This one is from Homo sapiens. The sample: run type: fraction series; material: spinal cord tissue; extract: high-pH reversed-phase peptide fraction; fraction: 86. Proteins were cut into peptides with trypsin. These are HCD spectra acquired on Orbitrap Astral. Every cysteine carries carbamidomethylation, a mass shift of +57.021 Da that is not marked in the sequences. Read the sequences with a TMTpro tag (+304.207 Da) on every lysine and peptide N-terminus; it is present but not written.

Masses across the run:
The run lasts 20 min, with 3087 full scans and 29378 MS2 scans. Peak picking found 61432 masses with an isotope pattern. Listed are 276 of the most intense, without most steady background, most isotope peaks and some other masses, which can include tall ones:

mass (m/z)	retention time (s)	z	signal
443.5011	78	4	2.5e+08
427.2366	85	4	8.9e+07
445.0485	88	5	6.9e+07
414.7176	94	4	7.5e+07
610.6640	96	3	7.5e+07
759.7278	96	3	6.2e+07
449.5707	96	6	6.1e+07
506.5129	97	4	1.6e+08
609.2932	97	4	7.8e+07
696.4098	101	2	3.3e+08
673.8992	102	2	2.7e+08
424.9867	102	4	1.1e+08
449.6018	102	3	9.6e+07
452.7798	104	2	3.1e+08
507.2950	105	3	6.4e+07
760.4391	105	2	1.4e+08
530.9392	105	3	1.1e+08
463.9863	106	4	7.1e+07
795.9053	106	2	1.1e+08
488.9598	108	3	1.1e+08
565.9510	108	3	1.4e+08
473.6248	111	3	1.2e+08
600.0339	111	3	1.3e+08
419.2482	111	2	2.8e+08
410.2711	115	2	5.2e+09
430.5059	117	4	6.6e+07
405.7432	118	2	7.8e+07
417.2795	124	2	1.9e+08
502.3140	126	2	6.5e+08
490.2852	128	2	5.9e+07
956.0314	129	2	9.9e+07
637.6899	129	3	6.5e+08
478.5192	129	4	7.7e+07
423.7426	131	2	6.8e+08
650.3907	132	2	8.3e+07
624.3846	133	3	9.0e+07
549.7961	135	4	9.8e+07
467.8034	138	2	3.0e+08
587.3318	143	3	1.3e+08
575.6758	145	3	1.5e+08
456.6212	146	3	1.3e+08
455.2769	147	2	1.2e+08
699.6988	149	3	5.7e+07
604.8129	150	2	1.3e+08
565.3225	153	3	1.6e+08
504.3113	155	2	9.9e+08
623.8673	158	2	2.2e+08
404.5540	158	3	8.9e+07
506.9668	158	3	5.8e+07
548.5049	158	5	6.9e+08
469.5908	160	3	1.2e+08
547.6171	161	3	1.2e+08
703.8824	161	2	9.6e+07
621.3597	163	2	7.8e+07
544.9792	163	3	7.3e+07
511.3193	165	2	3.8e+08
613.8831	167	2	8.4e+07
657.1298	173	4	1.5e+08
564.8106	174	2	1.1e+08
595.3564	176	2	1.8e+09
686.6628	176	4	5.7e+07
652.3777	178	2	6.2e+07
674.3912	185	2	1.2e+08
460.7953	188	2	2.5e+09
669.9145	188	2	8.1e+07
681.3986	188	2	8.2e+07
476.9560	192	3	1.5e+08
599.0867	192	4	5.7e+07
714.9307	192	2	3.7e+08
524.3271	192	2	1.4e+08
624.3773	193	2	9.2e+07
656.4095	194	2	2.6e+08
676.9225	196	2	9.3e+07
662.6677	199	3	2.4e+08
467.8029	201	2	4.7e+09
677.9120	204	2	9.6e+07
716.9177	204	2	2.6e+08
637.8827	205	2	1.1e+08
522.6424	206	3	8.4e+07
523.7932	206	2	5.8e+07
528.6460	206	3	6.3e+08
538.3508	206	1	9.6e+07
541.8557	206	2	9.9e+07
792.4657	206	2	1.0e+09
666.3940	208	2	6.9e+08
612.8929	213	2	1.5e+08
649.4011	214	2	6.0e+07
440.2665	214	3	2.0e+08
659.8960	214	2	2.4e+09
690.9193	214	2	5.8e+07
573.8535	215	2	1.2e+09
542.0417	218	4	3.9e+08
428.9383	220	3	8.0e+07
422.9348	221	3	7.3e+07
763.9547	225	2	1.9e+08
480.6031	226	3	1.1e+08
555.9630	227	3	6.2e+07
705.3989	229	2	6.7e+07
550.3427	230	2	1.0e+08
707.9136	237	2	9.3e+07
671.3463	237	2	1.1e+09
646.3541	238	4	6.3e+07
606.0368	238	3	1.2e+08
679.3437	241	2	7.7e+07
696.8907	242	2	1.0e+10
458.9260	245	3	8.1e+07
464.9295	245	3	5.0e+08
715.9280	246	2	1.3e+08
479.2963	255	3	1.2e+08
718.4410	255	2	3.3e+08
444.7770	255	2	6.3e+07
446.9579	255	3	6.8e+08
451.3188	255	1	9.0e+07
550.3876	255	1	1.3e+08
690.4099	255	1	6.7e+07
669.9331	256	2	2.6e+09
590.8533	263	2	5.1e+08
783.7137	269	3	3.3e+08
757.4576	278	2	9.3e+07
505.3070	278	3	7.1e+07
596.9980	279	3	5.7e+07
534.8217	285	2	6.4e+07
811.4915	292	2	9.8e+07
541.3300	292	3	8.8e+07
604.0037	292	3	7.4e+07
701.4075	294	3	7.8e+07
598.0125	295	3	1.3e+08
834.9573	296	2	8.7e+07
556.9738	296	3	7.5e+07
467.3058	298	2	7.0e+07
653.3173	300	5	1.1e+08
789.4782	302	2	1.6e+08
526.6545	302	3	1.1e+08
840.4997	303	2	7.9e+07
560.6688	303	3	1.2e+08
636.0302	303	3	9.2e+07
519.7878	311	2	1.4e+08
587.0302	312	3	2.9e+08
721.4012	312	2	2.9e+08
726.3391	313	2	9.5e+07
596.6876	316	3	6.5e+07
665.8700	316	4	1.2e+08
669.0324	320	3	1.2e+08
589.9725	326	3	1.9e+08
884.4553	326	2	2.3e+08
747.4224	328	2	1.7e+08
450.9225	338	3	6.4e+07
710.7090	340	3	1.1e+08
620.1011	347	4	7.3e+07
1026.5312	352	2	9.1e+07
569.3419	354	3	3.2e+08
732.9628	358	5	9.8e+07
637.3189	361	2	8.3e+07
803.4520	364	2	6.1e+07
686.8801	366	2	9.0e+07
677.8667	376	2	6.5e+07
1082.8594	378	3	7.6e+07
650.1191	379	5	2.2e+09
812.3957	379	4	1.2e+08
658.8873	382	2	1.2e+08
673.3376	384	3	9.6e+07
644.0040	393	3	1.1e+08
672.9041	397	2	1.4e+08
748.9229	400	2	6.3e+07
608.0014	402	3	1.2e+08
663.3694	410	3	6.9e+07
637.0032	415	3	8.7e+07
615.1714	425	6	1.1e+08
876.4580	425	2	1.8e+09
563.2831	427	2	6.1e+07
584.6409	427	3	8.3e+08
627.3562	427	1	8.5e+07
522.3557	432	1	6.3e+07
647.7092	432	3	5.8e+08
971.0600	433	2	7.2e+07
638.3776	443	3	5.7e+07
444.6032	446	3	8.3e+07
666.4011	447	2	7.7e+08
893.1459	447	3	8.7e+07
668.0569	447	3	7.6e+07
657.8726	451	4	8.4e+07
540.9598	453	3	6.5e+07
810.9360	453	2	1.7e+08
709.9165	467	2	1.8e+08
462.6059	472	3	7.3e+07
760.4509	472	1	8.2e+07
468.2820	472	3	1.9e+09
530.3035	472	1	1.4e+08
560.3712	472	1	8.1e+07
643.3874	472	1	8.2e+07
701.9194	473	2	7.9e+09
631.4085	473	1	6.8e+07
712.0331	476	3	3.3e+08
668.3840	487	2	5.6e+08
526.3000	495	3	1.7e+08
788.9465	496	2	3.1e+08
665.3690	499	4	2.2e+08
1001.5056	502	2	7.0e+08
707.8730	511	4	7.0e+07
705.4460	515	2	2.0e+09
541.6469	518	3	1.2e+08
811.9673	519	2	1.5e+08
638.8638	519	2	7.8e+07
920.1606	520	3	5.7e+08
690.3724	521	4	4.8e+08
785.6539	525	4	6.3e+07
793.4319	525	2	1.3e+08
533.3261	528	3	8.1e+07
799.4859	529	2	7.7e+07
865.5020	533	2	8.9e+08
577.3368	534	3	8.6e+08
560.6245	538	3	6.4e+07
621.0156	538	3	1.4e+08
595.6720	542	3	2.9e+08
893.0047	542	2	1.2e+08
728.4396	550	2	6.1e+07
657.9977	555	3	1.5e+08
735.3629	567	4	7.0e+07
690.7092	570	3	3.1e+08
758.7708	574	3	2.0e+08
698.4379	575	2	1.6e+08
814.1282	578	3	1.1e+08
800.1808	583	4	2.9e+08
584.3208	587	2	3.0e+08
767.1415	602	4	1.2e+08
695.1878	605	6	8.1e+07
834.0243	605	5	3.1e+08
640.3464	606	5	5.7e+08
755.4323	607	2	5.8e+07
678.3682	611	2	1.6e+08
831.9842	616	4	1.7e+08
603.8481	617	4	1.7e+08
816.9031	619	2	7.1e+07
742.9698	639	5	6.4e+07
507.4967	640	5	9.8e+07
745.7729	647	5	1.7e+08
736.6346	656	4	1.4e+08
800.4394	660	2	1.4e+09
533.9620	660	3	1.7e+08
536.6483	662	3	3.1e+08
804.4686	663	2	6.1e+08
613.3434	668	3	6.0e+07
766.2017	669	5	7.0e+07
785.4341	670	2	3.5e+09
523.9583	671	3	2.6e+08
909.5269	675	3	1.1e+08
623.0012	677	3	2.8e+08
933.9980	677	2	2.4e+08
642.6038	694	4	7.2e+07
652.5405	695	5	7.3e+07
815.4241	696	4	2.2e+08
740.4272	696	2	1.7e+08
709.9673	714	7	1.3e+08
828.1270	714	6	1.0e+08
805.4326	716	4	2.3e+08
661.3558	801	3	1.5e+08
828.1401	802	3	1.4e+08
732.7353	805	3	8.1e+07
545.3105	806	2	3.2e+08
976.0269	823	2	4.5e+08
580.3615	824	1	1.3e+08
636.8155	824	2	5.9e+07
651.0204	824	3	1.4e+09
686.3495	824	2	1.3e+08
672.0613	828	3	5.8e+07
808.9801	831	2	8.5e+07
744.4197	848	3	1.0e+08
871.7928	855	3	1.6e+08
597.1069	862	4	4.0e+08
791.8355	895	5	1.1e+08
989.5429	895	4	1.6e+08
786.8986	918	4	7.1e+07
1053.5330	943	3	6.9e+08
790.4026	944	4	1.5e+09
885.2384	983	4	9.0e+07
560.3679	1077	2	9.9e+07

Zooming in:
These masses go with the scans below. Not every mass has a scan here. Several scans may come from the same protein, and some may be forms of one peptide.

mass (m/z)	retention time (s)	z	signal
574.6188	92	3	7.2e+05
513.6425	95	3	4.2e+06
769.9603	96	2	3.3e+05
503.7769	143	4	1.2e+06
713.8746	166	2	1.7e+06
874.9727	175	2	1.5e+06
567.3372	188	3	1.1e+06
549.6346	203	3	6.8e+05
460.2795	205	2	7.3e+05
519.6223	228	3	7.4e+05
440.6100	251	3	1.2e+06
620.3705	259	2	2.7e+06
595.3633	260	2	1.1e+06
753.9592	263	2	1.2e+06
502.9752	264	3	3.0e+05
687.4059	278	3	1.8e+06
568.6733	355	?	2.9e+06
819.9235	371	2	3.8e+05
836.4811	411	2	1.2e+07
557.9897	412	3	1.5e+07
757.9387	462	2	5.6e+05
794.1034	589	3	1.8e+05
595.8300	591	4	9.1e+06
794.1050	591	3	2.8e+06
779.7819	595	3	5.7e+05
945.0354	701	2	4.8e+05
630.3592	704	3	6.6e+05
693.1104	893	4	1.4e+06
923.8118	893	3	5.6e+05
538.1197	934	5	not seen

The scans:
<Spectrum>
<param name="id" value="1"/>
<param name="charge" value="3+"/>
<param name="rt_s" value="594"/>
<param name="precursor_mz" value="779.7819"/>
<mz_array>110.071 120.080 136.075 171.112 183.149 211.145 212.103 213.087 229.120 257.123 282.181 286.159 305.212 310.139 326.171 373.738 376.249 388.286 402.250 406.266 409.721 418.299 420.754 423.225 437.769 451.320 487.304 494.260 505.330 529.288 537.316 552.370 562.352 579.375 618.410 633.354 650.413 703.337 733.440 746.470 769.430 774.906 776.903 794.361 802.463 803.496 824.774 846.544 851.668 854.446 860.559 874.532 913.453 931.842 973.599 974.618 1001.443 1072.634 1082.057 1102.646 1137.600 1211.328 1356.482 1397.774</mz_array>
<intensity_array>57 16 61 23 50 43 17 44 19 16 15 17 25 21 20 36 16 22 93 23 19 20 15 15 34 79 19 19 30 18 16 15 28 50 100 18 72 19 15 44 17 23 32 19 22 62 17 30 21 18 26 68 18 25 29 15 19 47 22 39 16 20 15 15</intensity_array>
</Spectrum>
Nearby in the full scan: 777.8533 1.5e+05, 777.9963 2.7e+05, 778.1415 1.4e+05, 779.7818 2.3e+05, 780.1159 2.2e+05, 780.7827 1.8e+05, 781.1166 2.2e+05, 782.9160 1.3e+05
Top candidate: TVIQGAVEYPDPIAQK
Probability correct: 99%
Source protein: Exportin-T (XPOT, O43592)
Annotation: 451.320 y1, 579.375 y2, 650.413 y3, 860.559 y5, 1072.634 y7, 406.266 b1, 505.330 b2, 618.410 b3, 746.470 b4, 803.496 b5, 874.532 b6, 973.599 b7, 1102.646 b8, 562.352 y2-NH3, 373.738 y4-NH3++, 171.112 AV internal, 183.149 PI-CO internal, 211.145 PI internal, 213.087 PD internal, 229.120 VE internal, 257.123 QGA internal, 282.181 PIA internal, 310.139 PDP internal, 326.171 DPI internal, 423.225 PDPI internal, 494.260 PDPIA internal, 136.075 Imm-Y, 305.212 tag ion

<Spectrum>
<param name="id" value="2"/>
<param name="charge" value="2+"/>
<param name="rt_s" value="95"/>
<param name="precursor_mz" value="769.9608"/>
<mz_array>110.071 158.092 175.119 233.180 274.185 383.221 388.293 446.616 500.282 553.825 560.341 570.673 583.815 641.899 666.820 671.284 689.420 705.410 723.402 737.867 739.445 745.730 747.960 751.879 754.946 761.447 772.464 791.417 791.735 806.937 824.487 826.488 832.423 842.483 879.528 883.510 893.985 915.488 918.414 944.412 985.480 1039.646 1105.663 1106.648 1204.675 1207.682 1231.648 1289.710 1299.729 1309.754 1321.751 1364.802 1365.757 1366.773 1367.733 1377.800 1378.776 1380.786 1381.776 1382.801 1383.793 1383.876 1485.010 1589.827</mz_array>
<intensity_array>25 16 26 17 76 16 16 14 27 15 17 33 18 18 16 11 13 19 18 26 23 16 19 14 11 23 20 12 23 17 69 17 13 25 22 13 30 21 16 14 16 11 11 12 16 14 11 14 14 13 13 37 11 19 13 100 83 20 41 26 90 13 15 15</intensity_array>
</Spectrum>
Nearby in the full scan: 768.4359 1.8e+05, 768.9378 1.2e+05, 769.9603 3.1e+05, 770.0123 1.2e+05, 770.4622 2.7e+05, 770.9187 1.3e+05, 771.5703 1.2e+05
Top candidate: QSSKPEVR
Probability correct: 90%
Source protein: Protein O-glucosyltransferase 3 (POGLUT3, Q7Z4H8)
Annotation: 175.119 y1, 274.185 y2, 500.282 y4, 1106.648 y7, 553.825 y7++, 1039.646 b4, 1364.802 b7, 158.092 y1-NH3, 560.341 b5-NH3++, 761.447 precursor-NH3++

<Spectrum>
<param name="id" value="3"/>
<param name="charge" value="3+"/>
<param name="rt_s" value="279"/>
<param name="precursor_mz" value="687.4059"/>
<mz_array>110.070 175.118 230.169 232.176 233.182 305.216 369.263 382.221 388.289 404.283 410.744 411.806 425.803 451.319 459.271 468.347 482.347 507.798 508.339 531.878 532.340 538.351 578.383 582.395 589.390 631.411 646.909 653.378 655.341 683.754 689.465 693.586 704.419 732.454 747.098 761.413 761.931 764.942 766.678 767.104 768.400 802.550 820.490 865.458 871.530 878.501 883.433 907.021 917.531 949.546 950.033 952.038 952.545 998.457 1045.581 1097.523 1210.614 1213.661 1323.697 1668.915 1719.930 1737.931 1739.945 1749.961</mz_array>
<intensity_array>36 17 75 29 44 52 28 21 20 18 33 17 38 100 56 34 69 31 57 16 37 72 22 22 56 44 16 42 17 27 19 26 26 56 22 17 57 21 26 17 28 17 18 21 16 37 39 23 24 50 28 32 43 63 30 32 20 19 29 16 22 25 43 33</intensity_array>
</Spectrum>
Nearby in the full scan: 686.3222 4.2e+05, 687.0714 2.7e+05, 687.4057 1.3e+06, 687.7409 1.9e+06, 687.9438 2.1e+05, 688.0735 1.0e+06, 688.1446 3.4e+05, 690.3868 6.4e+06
Top candidate: KIIVDDDDSK
Probability correct: 99%
Source protein: Maspardin (SPG21, Q9NZD8)
Annotation: 451.319 y1, 538.351 y2, 653.378 y3, 768.400 y4, 883.433 y5, 998.457 y6, 1097.523 y7, 1210.614 y8, 1323.697 y9, 369.263 b1++, 425.803 b2++, 482.347 b3++, 531.878 b4++, 589.390 b5++, 646.909 b6++, 704.419 b7++, 761.931 b8++, 305.216 tag ion

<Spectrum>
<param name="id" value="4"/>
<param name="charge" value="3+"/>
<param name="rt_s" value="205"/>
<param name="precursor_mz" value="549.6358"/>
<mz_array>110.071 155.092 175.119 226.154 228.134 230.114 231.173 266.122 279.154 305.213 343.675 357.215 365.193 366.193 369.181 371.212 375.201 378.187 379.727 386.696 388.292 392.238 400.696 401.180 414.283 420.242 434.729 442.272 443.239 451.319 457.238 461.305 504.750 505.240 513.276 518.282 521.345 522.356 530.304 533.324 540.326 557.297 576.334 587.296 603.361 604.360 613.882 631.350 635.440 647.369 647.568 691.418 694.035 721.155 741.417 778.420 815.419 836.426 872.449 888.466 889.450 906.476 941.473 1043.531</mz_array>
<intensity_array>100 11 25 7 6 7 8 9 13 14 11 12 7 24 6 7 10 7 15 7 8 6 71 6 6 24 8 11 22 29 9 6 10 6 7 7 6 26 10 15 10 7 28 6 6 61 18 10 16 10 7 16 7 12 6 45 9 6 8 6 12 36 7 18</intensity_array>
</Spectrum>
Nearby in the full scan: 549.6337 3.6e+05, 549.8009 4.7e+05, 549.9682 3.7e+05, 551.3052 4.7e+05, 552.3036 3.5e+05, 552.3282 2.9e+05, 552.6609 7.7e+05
Top candidate: DLAHQFTQVQR
Probability correct: 99%
Source protein: ADP-ribosyl cyclase/cyclic ADP-ribose hydrolase 1 (CD38, P28907)
Annotation: 175.119 y1, 530.304 y4, 631.350 y5, 778.420 y6, 906.476 y7, 1043.531 y8, 420.242 b1, 533.324 b2, 604.360 b3, 741.417 b4, 371.212 b4++, 513.276 y4-NH3, 888.466 y7-H2O, 889.450 y7-NH3, 457.238 TQVQ internal, 505.240 QFTQ internal, 110.071 Imm-H, 305.213 tag ion

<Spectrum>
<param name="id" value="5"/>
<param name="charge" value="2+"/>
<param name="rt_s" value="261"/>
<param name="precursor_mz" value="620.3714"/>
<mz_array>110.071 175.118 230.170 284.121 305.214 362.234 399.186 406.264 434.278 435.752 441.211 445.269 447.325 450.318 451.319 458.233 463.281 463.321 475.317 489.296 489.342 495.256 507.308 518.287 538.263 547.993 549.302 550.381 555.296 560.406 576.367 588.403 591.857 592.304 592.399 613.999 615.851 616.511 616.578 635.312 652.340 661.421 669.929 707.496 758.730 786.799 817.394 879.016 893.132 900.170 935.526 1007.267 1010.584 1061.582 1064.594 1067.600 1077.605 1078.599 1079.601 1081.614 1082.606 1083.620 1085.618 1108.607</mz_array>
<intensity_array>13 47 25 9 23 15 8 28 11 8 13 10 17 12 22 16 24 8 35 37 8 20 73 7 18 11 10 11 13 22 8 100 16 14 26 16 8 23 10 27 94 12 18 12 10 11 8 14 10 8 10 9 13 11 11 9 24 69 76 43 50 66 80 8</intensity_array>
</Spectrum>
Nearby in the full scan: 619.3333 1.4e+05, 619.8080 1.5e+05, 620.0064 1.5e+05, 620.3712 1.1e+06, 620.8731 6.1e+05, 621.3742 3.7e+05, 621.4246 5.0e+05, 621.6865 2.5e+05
Top candidate: GLLPPPGER
Probability correct: 99%
Source protein: Tetratricopeptide repeat protein 9A (TTC9, Q92623)
Annotation: 175.118 y1, 458.233 y4, 652.340 y6, 362.234 b1, 475.317 b2, 588.403 b3, 441.211 y4-NH3, 538.263 y5-NH3, 635.312 y6-NH3, 447.325 a2, 560.406 a3, 284.121 PGE internal, 305.214 tag ion

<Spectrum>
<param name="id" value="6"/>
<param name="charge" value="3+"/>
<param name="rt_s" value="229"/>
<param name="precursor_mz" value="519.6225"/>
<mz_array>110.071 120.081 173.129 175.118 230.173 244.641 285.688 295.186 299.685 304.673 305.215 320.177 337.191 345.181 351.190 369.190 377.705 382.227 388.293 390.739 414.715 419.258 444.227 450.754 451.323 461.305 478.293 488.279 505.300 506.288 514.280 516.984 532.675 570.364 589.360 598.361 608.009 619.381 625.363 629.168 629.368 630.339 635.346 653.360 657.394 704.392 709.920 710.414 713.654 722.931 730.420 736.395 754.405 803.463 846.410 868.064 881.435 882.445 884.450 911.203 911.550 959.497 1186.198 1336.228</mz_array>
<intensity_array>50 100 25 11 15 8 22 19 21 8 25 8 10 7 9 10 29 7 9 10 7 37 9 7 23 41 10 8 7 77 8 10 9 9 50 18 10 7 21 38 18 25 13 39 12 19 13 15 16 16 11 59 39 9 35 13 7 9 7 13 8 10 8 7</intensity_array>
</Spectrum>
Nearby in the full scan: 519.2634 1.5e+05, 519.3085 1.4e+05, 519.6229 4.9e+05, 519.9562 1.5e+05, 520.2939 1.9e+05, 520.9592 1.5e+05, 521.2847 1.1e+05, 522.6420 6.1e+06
Top candidate: VGHLSEPLMNR
Probability correct: 98%
Source protein: FAST kinase domain-containing protein 4 (TBRG4, Q969Z0)
Annotation: 175.118 y1, 630.339 y5, 846.410 y7, 959.497 y8, 461.305 b2, 598.361 b3, 299.685 b3++, 390.739 b5-H2O++, 570.364 a3, 110.071 Imm-H, 305.215 tag ion

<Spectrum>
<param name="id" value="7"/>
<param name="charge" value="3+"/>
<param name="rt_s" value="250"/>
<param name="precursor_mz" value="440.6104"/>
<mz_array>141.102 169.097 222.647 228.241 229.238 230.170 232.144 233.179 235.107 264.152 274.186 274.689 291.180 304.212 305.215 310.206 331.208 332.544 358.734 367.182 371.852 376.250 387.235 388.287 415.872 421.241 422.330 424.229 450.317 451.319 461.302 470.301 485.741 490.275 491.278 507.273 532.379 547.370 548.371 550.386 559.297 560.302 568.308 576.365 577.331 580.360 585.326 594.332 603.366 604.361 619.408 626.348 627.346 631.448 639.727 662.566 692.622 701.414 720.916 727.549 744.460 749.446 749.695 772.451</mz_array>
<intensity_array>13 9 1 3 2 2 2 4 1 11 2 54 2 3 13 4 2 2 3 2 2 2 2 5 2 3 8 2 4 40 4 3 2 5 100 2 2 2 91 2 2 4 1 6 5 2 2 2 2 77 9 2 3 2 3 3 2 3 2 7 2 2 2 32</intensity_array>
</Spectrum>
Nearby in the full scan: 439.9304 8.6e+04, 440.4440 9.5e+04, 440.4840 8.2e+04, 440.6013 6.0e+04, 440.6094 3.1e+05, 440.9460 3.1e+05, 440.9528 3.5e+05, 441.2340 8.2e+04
Top candidate: not identified

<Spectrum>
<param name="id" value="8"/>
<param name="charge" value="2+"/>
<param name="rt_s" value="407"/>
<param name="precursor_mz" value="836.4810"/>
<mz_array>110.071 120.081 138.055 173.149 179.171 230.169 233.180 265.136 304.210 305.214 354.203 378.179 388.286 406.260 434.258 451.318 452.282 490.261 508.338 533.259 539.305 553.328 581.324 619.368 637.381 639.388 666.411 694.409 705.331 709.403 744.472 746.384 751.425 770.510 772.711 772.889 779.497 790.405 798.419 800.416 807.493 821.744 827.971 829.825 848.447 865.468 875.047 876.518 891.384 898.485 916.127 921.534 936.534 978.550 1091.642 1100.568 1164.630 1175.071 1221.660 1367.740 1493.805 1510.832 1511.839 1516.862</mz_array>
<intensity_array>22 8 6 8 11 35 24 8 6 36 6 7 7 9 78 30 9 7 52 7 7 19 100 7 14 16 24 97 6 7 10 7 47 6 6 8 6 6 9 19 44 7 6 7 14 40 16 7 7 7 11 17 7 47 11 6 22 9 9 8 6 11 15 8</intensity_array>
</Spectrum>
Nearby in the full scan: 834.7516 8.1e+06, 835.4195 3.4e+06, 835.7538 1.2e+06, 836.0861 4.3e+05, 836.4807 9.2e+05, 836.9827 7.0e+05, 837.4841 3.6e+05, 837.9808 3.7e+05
Top candidate: EFILNNEGK
Probability correct: 99%
Source protein: Formin-like protein 2 (FMNL2, Q96PY5)
Annotation: 451.318 y1, 508.338 y2, 637.381 y3, 751.425 y4, 865.468 y5, 978.550 y6, 1091.642 y7, 434.258 b1, 581.324 b2, 694.409 b3, 807.493 b4, 921.534 b5, 1164.630 b7, 619.368 y3-H2O, 848.447 y5-NH3, 406.260 a1, 553.328 a2, 666.411 a3, 779.497 a4, 827.971 precursor-NH3++, 120.081 Imm-F, 305.214 tag ion

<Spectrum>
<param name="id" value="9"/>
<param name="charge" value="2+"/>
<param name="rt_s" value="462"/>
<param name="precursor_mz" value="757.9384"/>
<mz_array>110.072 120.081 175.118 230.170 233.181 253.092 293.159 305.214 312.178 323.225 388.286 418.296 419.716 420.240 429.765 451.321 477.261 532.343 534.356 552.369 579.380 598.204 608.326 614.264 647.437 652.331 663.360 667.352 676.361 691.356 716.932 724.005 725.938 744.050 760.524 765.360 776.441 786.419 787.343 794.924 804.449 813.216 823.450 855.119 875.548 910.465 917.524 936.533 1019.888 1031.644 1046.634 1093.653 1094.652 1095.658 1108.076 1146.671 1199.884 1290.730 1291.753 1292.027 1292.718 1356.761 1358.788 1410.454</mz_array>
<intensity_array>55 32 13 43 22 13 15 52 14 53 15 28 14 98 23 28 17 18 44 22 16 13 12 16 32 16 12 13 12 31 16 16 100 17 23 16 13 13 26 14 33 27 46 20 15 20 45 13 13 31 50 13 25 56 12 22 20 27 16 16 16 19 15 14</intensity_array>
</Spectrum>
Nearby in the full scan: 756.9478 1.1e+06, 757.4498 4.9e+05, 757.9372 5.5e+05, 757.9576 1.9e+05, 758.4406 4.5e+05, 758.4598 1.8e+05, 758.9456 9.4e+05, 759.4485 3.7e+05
Top candidate: N[Deamidated]GVDLLM[Oxidation]K
Probability correct: 99%
Source protein: Actin-related protein 2/3 complex subunit 5 (ARPC5, O15511) (or a close relative)
Annotation: 451.321 y1, 420.240 b1, 477.261 b2, 691.356 b4, 804.449 b5, 917.524 b6, 534.356 y2-CH4SO, 647.437 y3-CH4SO, 760.524 y4-CH4SO, 875.548 y5-CH4SO, 1031.644 y7-CH4SO, 663.360 a4, 776.441 a5, 725.938 precursor-CH4SO++, 305.214 tag ion

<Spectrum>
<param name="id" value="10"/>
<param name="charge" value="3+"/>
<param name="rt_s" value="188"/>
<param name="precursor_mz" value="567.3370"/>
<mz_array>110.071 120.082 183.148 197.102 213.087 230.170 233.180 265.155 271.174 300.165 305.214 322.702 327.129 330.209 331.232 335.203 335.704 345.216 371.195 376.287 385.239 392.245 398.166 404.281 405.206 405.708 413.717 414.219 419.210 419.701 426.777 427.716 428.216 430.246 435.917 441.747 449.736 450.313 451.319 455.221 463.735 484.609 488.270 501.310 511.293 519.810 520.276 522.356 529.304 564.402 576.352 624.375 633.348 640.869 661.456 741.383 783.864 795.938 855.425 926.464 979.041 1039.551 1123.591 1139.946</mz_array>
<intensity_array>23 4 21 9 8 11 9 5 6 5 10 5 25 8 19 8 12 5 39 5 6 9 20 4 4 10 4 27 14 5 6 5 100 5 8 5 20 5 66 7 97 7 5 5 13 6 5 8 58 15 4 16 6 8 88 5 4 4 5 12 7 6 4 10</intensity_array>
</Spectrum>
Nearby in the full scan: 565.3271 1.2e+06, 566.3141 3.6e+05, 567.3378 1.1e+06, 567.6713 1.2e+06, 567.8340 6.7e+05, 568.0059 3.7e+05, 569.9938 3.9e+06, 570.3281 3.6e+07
Top candidate: SHPDNAIPIK
Probability correct: 99%
Source protein: CTD nuclear envelope phosphatase 1 (CTDNEP1, O95476)
Annotation: 451.319 y1, 564.402 y2, 661.456 y3, 331.232 y3++, 392.245 b1, 529.304 b2, 265.155 b2++, 741.383 b4, 371.195 b4++, 855.425 b5, 428.216 b5++, 926.464 b6, 463.735 b6++, 1039.551 b7, 520.276 b7++, 511.293 b2-H2O, 419.210 b5-H2O++, 419.701 b5-NH3++, 455.221 b6-NH3++, 501.310 a2, 213.087 PD internal, 327.129 PDN internal, 398.166 PDNA internal, 110.071 Imm-H, 305.214 tag ion

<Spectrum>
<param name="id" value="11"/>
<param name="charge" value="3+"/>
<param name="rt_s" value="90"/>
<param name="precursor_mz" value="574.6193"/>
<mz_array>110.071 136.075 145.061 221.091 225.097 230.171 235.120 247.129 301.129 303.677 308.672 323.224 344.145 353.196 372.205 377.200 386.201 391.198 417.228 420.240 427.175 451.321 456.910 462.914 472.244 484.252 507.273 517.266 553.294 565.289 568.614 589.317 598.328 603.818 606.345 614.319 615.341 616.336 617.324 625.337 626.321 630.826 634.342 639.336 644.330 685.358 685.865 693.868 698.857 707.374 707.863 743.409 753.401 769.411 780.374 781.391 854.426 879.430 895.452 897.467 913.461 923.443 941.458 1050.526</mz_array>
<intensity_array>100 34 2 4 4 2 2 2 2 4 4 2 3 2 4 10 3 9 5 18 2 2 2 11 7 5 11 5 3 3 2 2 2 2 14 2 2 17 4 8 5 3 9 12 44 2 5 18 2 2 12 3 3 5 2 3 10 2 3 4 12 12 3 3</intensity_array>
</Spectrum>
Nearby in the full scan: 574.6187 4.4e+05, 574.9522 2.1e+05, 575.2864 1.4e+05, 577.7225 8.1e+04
Top candidate: unassigned

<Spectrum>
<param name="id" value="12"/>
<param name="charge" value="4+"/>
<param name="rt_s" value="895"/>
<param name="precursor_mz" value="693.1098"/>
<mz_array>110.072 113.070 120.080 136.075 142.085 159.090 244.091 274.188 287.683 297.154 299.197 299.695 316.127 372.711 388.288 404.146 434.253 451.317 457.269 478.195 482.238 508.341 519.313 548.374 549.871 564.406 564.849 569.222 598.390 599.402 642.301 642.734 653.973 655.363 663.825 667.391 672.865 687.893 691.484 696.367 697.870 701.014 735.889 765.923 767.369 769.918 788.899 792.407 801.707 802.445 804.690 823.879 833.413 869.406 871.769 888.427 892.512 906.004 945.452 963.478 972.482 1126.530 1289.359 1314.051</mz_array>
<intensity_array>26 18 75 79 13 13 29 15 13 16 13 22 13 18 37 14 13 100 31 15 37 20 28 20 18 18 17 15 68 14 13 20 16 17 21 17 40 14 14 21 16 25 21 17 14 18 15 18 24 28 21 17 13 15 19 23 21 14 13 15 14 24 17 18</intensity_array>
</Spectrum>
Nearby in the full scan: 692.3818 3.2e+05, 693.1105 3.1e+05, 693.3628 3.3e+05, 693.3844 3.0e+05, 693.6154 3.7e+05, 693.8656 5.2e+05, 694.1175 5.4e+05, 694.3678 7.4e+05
Top candidate: VDTDGNGYISFNELNDLFK
Probability correct: 90%
Source protein: Plastin-2 (LCP1, P13796)
Annotation: 451.317 y1, 598.390 y2, 299.695 y2++, 765.923 y10++, 519.313 b2, 792.407 b5, 963.478 b7, 1126.530 b8, 888.427 b6-H2O, 945.452 b7-H2O, 478.195 SFNE internal, 120.080 Imm-F, 136.075 Imm-Y

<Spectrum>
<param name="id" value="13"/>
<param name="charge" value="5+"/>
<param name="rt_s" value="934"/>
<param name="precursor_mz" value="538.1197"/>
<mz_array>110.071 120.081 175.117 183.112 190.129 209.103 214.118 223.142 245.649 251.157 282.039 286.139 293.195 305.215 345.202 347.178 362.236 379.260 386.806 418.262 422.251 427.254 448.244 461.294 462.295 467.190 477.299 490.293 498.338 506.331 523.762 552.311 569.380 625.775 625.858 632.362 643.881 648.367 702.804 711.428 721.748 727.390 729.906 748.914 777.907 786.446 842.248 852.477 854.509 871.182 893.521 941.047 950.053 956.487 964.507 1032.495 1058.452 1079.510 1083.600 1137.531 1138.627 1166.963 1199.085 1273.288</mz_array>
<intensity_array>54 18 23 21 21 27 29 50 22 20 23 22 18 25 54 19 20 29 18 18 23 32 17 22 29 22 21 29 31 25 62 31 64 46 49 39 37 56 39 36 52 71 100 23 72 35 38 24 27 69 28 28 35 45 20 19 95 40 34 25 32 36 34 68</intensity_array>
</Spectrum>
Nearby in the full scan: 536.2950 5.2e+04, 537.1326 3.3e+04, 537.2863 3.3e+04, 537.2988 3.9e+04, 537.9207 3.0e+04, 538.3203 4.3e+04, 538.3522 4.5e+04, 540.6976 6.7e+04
Top candidate: GQPTVLLTLAHIFHHFAPLLR with an M+1 precursor
Probability correct: 99%
Source protein: E3 ubiquitin-protein ligase RNF123 (RNF123, Q5XPI4)
Annotation: 175.117 y1, 498.338 y4, 569.380 y5, 427.254 y7++, 625.858 y10++, 729.906 y12++, 786.446 y13++, 893.521 y15++, 950.053 y16++, 362.236 b1, 490.293 b2, 941.047 y16-H2O++, 462.295 a2, 110.071 Imm-H, 120.081 Imm-F, 305.215 tag ion

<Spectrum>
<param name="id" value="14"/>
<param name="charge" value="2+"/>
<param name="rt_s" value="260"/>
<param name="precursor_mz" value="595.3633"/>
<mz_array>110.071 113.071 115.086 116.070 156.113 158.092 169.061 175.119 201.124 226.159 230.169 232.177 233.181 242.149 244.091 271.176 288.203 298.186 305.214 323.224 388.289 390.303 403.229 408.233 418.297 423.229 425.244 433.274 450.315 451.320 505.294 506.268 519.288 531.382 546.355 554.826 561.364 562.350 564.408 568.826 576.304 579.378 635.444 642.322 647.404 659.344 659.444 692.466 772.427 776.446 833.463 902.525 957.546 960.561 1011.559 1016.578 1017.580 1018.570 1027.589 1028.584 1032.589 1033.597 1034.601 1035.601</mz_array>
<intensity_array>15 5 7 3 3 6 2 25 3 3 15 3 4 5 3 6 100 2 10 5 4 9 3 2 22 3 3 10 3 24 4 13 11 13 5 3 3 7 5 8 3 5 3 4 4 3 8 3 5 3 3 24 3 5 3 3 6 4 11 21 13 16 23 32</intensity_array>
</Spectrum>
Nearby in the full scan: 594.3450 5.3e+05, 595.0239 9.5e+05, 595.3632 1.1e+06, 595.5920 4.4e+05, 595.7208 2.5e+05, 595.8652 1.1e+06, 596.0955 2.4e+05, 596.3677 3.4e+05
Top candidate: ILQQDIR
Probability correct: 85%
Source protein: Protein Wnt-6 (WNT6, Q9Y6F9)
Annotation: 175.119 y1, 288.203 y2, 403.229 y3, 659.344 y5, 772.427 y6, 418.297 b1, 531.382 b2, 659.444 b3, 902.525 b5, 158.092 y1-NH3, 271.176 y2-NH3, 642.322 y5-NH3, 390.303 a1, 305.214 tag ion

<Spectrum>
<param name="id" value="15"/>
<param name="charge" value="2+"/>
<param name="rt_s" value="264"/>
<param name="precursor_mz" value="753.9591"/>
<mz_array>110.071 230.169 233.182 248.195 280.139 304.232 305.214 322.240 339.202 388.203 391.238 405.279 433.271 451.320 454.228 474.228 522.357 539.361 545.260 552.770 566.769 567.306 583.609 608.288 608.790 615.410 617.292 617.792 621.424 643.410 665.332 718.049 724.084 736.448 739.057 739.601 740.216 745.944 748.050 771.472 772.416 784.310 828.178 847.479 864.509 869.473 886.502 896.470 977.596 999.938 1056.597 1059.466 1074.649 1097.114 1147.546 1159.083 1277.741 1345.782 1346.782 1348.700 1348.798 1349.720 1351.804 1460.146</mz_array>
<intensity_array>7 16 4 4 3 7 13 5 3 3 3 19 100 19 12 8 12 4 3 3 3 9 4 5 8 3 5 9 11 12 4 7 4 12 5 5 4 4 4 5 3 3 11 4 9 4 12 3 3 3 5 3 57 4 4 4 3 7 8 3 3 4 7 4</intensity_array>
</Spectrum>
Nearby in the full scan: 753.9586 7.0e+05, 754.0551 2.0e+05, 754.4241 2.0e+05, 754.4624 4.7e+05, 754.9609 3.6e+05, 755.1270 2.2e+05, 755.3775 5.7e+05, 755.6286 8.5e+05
Top candidate: QPLQDVAK
Probability correct: 99%
Source protein: Regulator of G-protein signaling 6 (RGS6, P49758)
Annotation: 451.320 y1, 522.357 y2, 621.424 y3, 736.448 y4, 864.509 y5, 977.596 y6, 1074.649 y7, 433.271 b1, 643.410 b3, 771.472 b4, 886.502 b5, 1056.597 b7, 847.479 y5-NH3, 869.473 b5-NH3, 405.279 a1, 615.410 a3, 339.202 PLQ internal, 454.228 PLQD internal, 305.214 tag ion

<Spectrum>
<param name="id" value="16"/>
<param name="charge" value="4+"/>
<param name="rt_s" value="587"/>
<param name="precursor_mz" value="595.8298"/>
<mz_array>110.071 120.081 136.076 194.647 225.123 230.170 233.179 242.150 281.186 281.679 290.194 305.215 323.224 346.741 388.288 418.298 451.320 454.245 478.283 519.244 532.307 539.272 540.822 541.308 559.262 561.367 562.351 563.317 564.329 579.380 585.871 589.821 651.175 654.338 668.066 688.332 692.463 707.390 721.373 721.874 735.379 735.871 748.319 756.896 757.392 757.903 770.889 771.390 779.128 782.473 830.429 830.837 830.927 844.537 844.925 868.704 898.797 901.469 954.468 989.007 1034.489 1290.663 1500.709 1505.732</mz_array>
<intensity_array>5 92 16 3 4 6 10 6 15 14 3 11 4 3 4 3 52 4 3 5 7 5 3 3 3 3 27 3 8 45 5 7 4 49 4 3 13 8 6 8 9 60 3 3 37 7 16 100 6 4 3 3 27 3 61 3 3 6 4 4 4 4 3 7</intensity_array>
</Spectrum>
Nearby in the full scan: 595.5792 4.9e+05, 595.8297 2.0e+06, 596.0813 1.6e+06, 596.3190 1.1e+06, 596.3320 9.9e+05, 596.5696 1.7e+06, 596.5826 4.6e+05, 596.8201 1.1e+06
Top candidate: SVTDSIRDEYAFLQK
Probability correct: 99%
Source protein: Dynamin-1-like protein (DNM1L, O00429)
Annotation: 451.320 y1, 579.380 y2, 290.194 y2++, 692.463 y3, 707.390 b4, 532.307 b7++, 589.821 b8++, 654.338 b9++, 735.871 b10++, 771.390 b11++, 844.925 b12++, 901.469 b13++, 561.367 y2-H2O, 562.351 y2-NH3, 281.679 y2-NH3++, 242.150 LQ internal, 120.081 Imm-F, 136.076 Imm-Y, 305.215 tag ion

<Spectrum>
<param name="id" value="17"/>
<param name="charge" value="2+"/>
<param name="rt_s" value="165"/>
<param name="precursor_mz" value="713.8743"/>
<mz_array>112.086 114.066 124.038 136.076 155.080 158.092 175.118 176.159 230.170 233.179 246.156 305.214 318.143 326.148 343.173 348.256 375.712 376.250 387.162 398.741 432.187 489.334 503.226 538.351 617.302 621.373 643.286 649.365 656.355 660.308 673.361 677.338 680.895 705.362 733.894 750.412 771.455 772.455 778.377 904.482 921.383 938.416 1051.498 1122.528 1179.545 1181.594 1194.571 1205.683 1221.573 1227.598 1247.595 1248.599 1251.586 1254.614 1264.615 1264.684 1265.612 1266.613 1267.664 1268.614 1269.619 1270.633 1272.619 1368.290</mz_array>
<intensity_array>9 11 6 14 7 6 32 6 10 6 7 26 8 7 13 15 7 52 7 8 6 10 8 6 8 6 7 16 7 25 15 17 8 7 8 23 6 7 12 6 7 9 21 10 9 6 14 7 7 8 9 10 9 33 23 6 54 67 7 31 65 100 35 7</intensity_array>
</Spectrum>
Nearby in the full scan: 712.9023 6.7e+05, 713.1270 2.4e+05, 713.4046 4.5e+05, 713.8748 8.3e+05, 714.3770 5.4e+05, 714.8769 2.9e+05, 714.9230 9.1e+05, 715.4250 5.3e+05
Top candidate: ALCTPGYNAR
Probability correct: 99%
Source protein: Protein HGH1 homolog (HGH1, Q9BTY7)
Annotation: 175.118 y1, 246.156 y2, 677.338 y6, 778.377 y7, 938.416 y8, 1051.498 y9, 376.250 b1, 489.334 b2, 649.365 b3, 750.412 b4, 904.482 b6, 1181.594 b8, 158.092 y1-NH3, 343.173 y3-NH3, 660.308 y6-NH3, 921.383 y8-NH3, 348.256 a1, 621.373 a3, 705.362 precursor-NH3++, 318.143 PGY internal, 432.187 PGYN internal, 503.226 PGYNA internal, 112.086 Imm-R-NH3, 136.076 Imm-Y, 305.214 tag ion

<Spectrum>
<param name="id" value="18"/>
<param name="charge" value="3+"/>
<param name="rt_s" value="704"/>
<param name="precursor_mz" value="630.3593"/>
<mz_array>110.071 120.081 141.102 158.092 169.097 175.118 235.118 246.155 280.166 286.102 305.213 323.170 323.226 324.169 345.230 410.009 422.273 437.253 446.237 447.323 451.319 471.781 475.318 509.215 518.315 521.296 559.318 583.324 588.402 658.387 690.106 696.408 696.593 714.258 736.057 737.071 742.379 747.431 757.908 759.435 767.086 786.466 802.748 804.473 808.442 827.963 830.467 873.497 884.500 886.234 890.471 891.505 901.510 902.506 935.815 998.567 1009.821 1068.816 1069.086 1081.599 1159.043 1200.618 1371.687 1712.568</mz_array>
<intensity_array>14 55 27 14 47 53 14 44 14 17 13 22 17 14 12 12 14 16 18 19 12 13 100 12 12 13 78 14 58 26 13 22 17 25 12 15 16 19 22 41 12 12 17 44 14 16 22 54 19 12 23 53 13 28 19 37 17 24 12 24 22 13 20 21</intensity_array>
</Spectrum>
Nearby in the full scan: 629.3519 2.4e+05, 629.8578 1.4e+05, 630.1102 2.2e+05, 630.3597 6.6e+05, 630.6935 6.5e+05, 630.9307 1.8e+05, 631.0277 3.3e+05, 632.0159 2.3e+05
Top candidate: GLLTDSPAATVLAEAR
Probability correct: 99%
Source protein: Pleckstrin homology-like domain family B member 1 (PHLDB1, Q86UU1)
Annotation: 175.118 y1, 246.155 y2, 446.237 y4, 559.318 y5, 280.166 y5++, 658.387 y6, 759.435 y7, 830.467 y8, 901.510 y9, 998.567 y10, 1200.618 y12, 475.318 b2, 588.402 b3, 804.473 b5, 891.505 b6, 158.092 y1-NH3, 786.466 b5-H2O, 873.497 b6-H2O, 447.323 a2, 141.102 PA-CO internal, 169.097 PA internal, 305.213 tag ion

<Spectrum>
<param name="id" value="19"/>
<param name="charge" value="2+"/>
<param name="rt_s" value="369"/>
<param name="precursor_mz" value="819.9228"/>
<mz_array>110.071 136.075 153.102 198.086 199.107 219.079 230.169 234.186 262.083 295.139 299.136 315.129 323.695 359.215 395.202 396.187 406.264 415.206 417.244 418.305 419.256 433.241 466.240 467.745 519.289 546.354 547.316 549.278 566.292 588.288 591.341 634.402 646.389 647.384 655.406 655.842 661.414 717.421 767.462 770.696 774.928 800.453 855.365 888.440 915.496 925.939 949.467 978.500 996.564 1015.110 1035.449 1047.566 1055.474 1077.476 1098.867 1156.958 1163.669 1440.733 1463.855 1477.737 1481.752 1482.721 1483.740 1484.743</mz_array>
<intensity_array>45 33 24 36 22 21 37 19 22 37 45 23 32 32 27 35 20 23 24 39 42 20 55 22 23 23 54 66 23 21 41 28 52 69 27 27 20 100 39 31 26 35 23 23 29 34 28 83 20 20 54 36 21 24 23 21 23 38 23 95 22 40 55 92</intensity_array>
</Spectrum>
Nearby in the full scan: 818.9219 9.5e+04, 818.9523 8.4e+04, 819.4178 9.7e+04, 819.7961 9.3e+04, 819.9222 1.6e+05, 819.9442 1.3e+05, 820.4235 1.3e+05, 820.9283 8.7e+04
Top candidate: ISVYYNEAYGR
Probability correct: 90%
Source protein: Tubulin beta-1 chain (TUBB1, Q9H4B7)
Annotation: 395.202 y3, 466.240 y4, 1035.449 y8, 418.305 b1, 767.462 b4, 855.365 y7-NH3, 136.075 Imm-Y

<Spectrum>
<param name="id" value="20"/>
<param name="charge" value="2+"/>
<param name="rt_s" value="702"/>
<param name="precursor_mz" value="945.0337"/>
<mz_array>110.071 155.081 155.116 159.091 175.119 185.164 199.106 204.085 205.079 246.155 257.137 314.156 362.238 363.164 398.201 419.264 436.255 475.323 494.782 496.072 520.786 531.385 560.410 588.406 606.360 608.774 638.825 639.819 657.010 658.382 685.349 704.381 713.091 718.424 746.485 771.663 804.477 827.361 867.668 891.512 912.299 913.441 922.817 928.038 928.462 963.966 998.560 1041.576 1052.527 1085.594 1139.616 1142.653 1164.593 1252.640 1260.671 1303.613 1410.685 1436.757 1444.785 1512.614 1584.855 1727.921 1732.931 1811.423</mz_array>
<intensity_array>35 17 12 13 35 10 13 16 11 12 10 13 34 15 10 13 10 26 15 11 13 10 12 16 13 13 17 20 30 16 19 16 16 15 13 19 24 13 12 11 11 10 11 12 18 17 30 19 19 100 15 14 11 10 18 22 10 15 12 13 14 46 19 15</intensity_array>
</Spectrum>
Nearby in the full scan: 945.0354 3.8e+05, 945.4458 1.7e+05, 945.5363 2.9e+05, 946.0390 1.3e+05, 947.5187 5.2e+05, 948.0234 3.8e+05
Same neutral mass as scan 18, in a different charge state and at about the same time. The peaks in common include that scan's b2, b3, b5, b6, y1, y2, y6 and y10.
Top candidate: GLLTDSPAATVLAEAR
Probability correct: 99%
Source protein: Pleckstrin homology-like domain family B member 1 (PHLDB1, Q86UU1)
Annotation: 175.119 y1, 246.155 y2, 658.382 y6, 998.560 y10, 1085.594 y11, 362.238 b1, 475.323 b2, 588.406 b3, 804.477 b5, 891.512 b6, 1041.576 b8-H2O, 560.410 a3

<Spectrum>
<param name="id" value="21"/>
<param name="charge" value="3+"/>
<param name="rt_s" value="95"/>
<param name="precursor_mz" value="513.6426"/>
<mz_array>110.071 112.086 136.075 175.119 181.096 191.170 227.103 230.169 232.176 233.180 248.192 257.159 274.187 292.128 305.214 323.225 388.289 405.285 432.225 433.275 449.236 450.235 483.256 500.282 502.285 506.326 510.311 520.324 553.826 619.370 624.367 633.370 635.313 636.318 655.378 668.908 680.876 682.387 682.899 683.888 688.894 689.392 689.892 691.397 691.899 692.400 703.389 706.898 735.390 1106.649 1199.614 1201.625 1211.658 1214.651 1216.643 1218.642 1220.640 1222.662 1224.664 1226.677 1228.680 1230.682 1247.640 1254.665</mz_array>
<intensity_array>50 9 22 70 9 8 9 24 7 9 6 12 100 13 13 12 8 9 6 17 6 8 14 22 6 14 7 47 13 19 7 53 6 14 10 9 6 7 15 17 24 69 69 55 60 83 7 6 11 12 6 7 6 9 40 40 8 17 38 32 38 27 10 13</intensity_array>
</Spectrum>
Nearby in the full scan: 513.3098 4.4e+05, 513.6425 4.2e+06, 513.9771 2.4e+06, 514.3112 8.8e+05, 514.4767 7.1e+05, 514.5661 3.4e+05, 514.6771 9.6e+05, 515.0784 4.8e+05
Same neutral mass as scan 2, at another charge and at about the same time. Recurring here: that scan's y1, y2, y4, y7 and y7++.
Top candidate: QSSKPEVR
Probability correct: 98%
Source protein: Protein O-glucosyltransferase 3 (POGLUT3, Q7Z4H8)
Annotation: 175.119 y1, 274.187 y2, 500.282 y4, 510.311 y6++, 1106.649 y7, 553.826 y7++, 433.275 b1, 520.324 b4++, 633.370 b6++, 682.899 b7++, 257.159 y2-NH3, 483.256 y4-NH3, 624.367 b6-H2O++, 112.086 Imm-R-NH3, 305.214 tag ion

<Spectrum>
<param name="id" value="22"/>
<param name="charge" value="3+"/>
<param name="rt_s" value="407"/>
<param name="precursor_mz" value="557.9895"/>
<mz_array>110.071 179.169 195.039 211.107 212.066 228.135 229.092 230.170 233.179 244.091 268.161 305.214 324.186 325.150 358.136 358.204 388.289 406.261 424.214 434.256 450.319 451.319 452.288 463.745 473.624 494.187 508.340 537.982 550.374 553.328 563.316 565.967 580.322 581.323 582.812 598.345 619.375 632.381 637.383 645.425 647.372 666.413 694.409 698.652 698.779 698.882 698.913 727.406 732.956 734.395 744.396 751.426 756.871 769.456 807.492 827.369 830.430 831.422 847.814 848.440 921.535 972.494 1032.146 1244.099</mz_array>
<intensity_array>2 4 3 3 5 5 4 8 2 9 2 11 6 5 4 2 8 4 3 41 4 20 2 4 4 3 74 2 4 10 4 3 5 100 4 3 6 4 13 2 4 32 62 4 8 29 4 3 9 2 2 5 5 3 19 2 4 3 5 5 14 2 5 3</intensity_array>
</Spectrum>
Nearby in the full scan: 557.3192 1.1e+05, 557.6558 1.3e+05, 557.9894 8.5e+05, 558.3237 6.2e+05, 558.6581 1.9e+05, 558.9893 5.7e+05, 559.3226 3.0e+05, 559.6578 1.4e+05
Same neutral mass as scan 8, at another charge and at about the same time. The peaks in common include that scan's b2, b3, b4, b5, y1, y2, y3 and y4.
Top candidate: EFILNNEGK
Probability correct: 99%
Source protein: Formin-like protein 2 (FMNL2, Q96PY5)
Annotation: 451.319 y1, 508.340 y2, 637.383 y3, 751.426 y4, 434.256 b1, 581.323 b2, 694.409 b3, 807.492 b4, 921.535 b5, 619.375 y3-H2O, 734.395 y4-NH3, 848.440 y5-NH3, 563.316 b2-H2O, 406.261 a1, 553.328 a2, 666.413 a3, 228.135 LN internal, 229.092 NN internal, 244.091 NE internal, 358.136 NNE internal, 305.214 tag ion

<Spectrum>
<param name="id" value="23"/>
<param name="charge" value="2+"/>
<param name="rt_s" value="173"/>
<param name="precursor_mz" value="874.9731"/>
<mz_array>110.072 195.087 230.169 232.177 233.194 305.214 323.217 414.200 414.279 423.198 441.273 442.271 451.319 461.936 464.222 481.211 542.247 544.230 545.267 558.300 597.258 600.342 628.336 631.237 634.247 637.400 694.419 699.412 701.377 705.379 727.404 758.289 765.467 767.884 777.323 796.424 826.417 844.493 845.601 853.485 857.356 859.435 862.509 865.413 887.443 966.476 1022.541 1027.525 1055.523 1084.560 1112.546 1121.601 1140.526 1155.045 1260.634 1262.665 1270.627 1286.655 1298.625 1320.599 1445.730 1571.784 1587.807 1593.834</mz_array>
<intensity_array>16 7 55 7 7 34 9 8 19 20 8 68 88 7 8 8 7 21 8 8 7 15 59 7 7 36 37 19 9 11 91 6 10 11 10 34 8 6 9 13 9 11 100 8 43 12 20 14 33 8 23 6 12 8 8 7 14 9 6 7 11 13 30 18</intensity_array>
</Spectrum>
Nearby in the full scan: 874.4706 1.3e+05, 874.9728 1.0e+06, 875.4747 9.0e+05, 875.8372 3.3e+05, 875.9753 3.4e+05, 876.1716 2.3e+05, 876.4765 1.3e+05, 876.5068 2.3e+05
Top candidate: unknown

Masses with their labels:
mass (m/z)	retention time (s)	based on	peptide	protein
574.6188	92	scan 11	not assigned	-
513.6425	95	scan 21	QSSKPEVR	POGLUT3
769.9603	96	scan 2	QSSKPEVR	POGLUT3
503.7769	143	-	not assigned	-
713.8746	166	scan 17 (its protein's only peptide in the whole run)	ALCTPGYNAR	HGH1 (rests on one peptide)
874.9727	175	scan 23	not assigned	-
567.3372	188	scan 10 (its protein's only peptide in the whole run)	SHPDNAIPIK	CTDNEP1 (rests on one peptide)
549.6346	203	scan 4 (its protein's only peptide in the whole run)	DLAHQFTQVQR	CD38 (rests on one peptide)
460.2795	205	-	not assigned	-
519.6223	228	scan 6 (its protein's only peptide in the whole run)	VGHLSEPLMNR	TBRG4 (rests on one peptide)
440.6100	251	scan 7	not assigned	-
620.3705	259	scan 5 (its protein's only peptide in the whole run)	GLLPPPGER	TTC9 (rests on one peptide)
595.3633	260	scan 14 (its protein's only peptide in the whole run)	ILQQDIR	WNT6 (rests on one peptide)
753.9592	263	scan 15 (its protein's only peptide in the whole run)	QPLQDVAK	RGS6 (rests on one peptide)
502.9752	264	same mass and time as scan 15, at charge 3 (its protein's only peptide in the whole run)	QPLQDVAK	RGS6 (rests on one peptide)
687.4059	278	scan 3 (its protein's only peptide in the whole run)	KIIVDDDDSK	SPG21 (rests on one peptide)
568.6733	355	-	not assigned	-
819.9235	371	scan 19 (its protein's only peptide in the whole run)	ISVYYNEAYGR	TUBB1 (rests on one peptide)
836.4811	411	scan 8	EFILNNEGK	FMNL2
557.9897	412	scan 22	EFILNNEGK	FMNL2
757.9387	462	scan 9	N[Deamidated]GVDLLM[Oxidation]K	ARPC5 (or a close relative)
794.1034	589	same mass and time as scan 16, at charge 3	SVTDSIRDEYAFLQK	DNM1L
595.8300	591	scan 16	SVTDSIRDEYAFLQK	DNM1L
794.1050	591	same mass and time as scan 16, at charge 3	SVTDSIRDEYAFLQK	DNM1L
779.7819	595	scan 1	TVIQGAVEYPDPIAQK	XPOT
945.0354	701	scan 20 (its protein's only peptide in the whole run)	GLLTDSPAATVLAEAR	PHLDB1 (rests on one peptide)
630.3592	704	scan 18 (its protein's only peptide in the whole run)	GLLTDSPAATVLAEAR	PHLDB1 (rests on one peptide)
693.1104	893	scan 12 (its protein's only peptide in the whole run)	VDTDGNGYISFNELNDLFK	LCP1 (rests on one peptide)
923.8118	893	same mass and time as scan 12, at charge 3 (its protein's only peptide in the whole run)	VDTDGNGYISFNELNDLFK	LCP1 (rests on one peptide)
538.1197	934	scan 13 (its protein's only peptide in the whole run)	GQPTVLLTLAHIFHHFAPLLR with an M+1 precursor	RNF123 (rests on one peptide)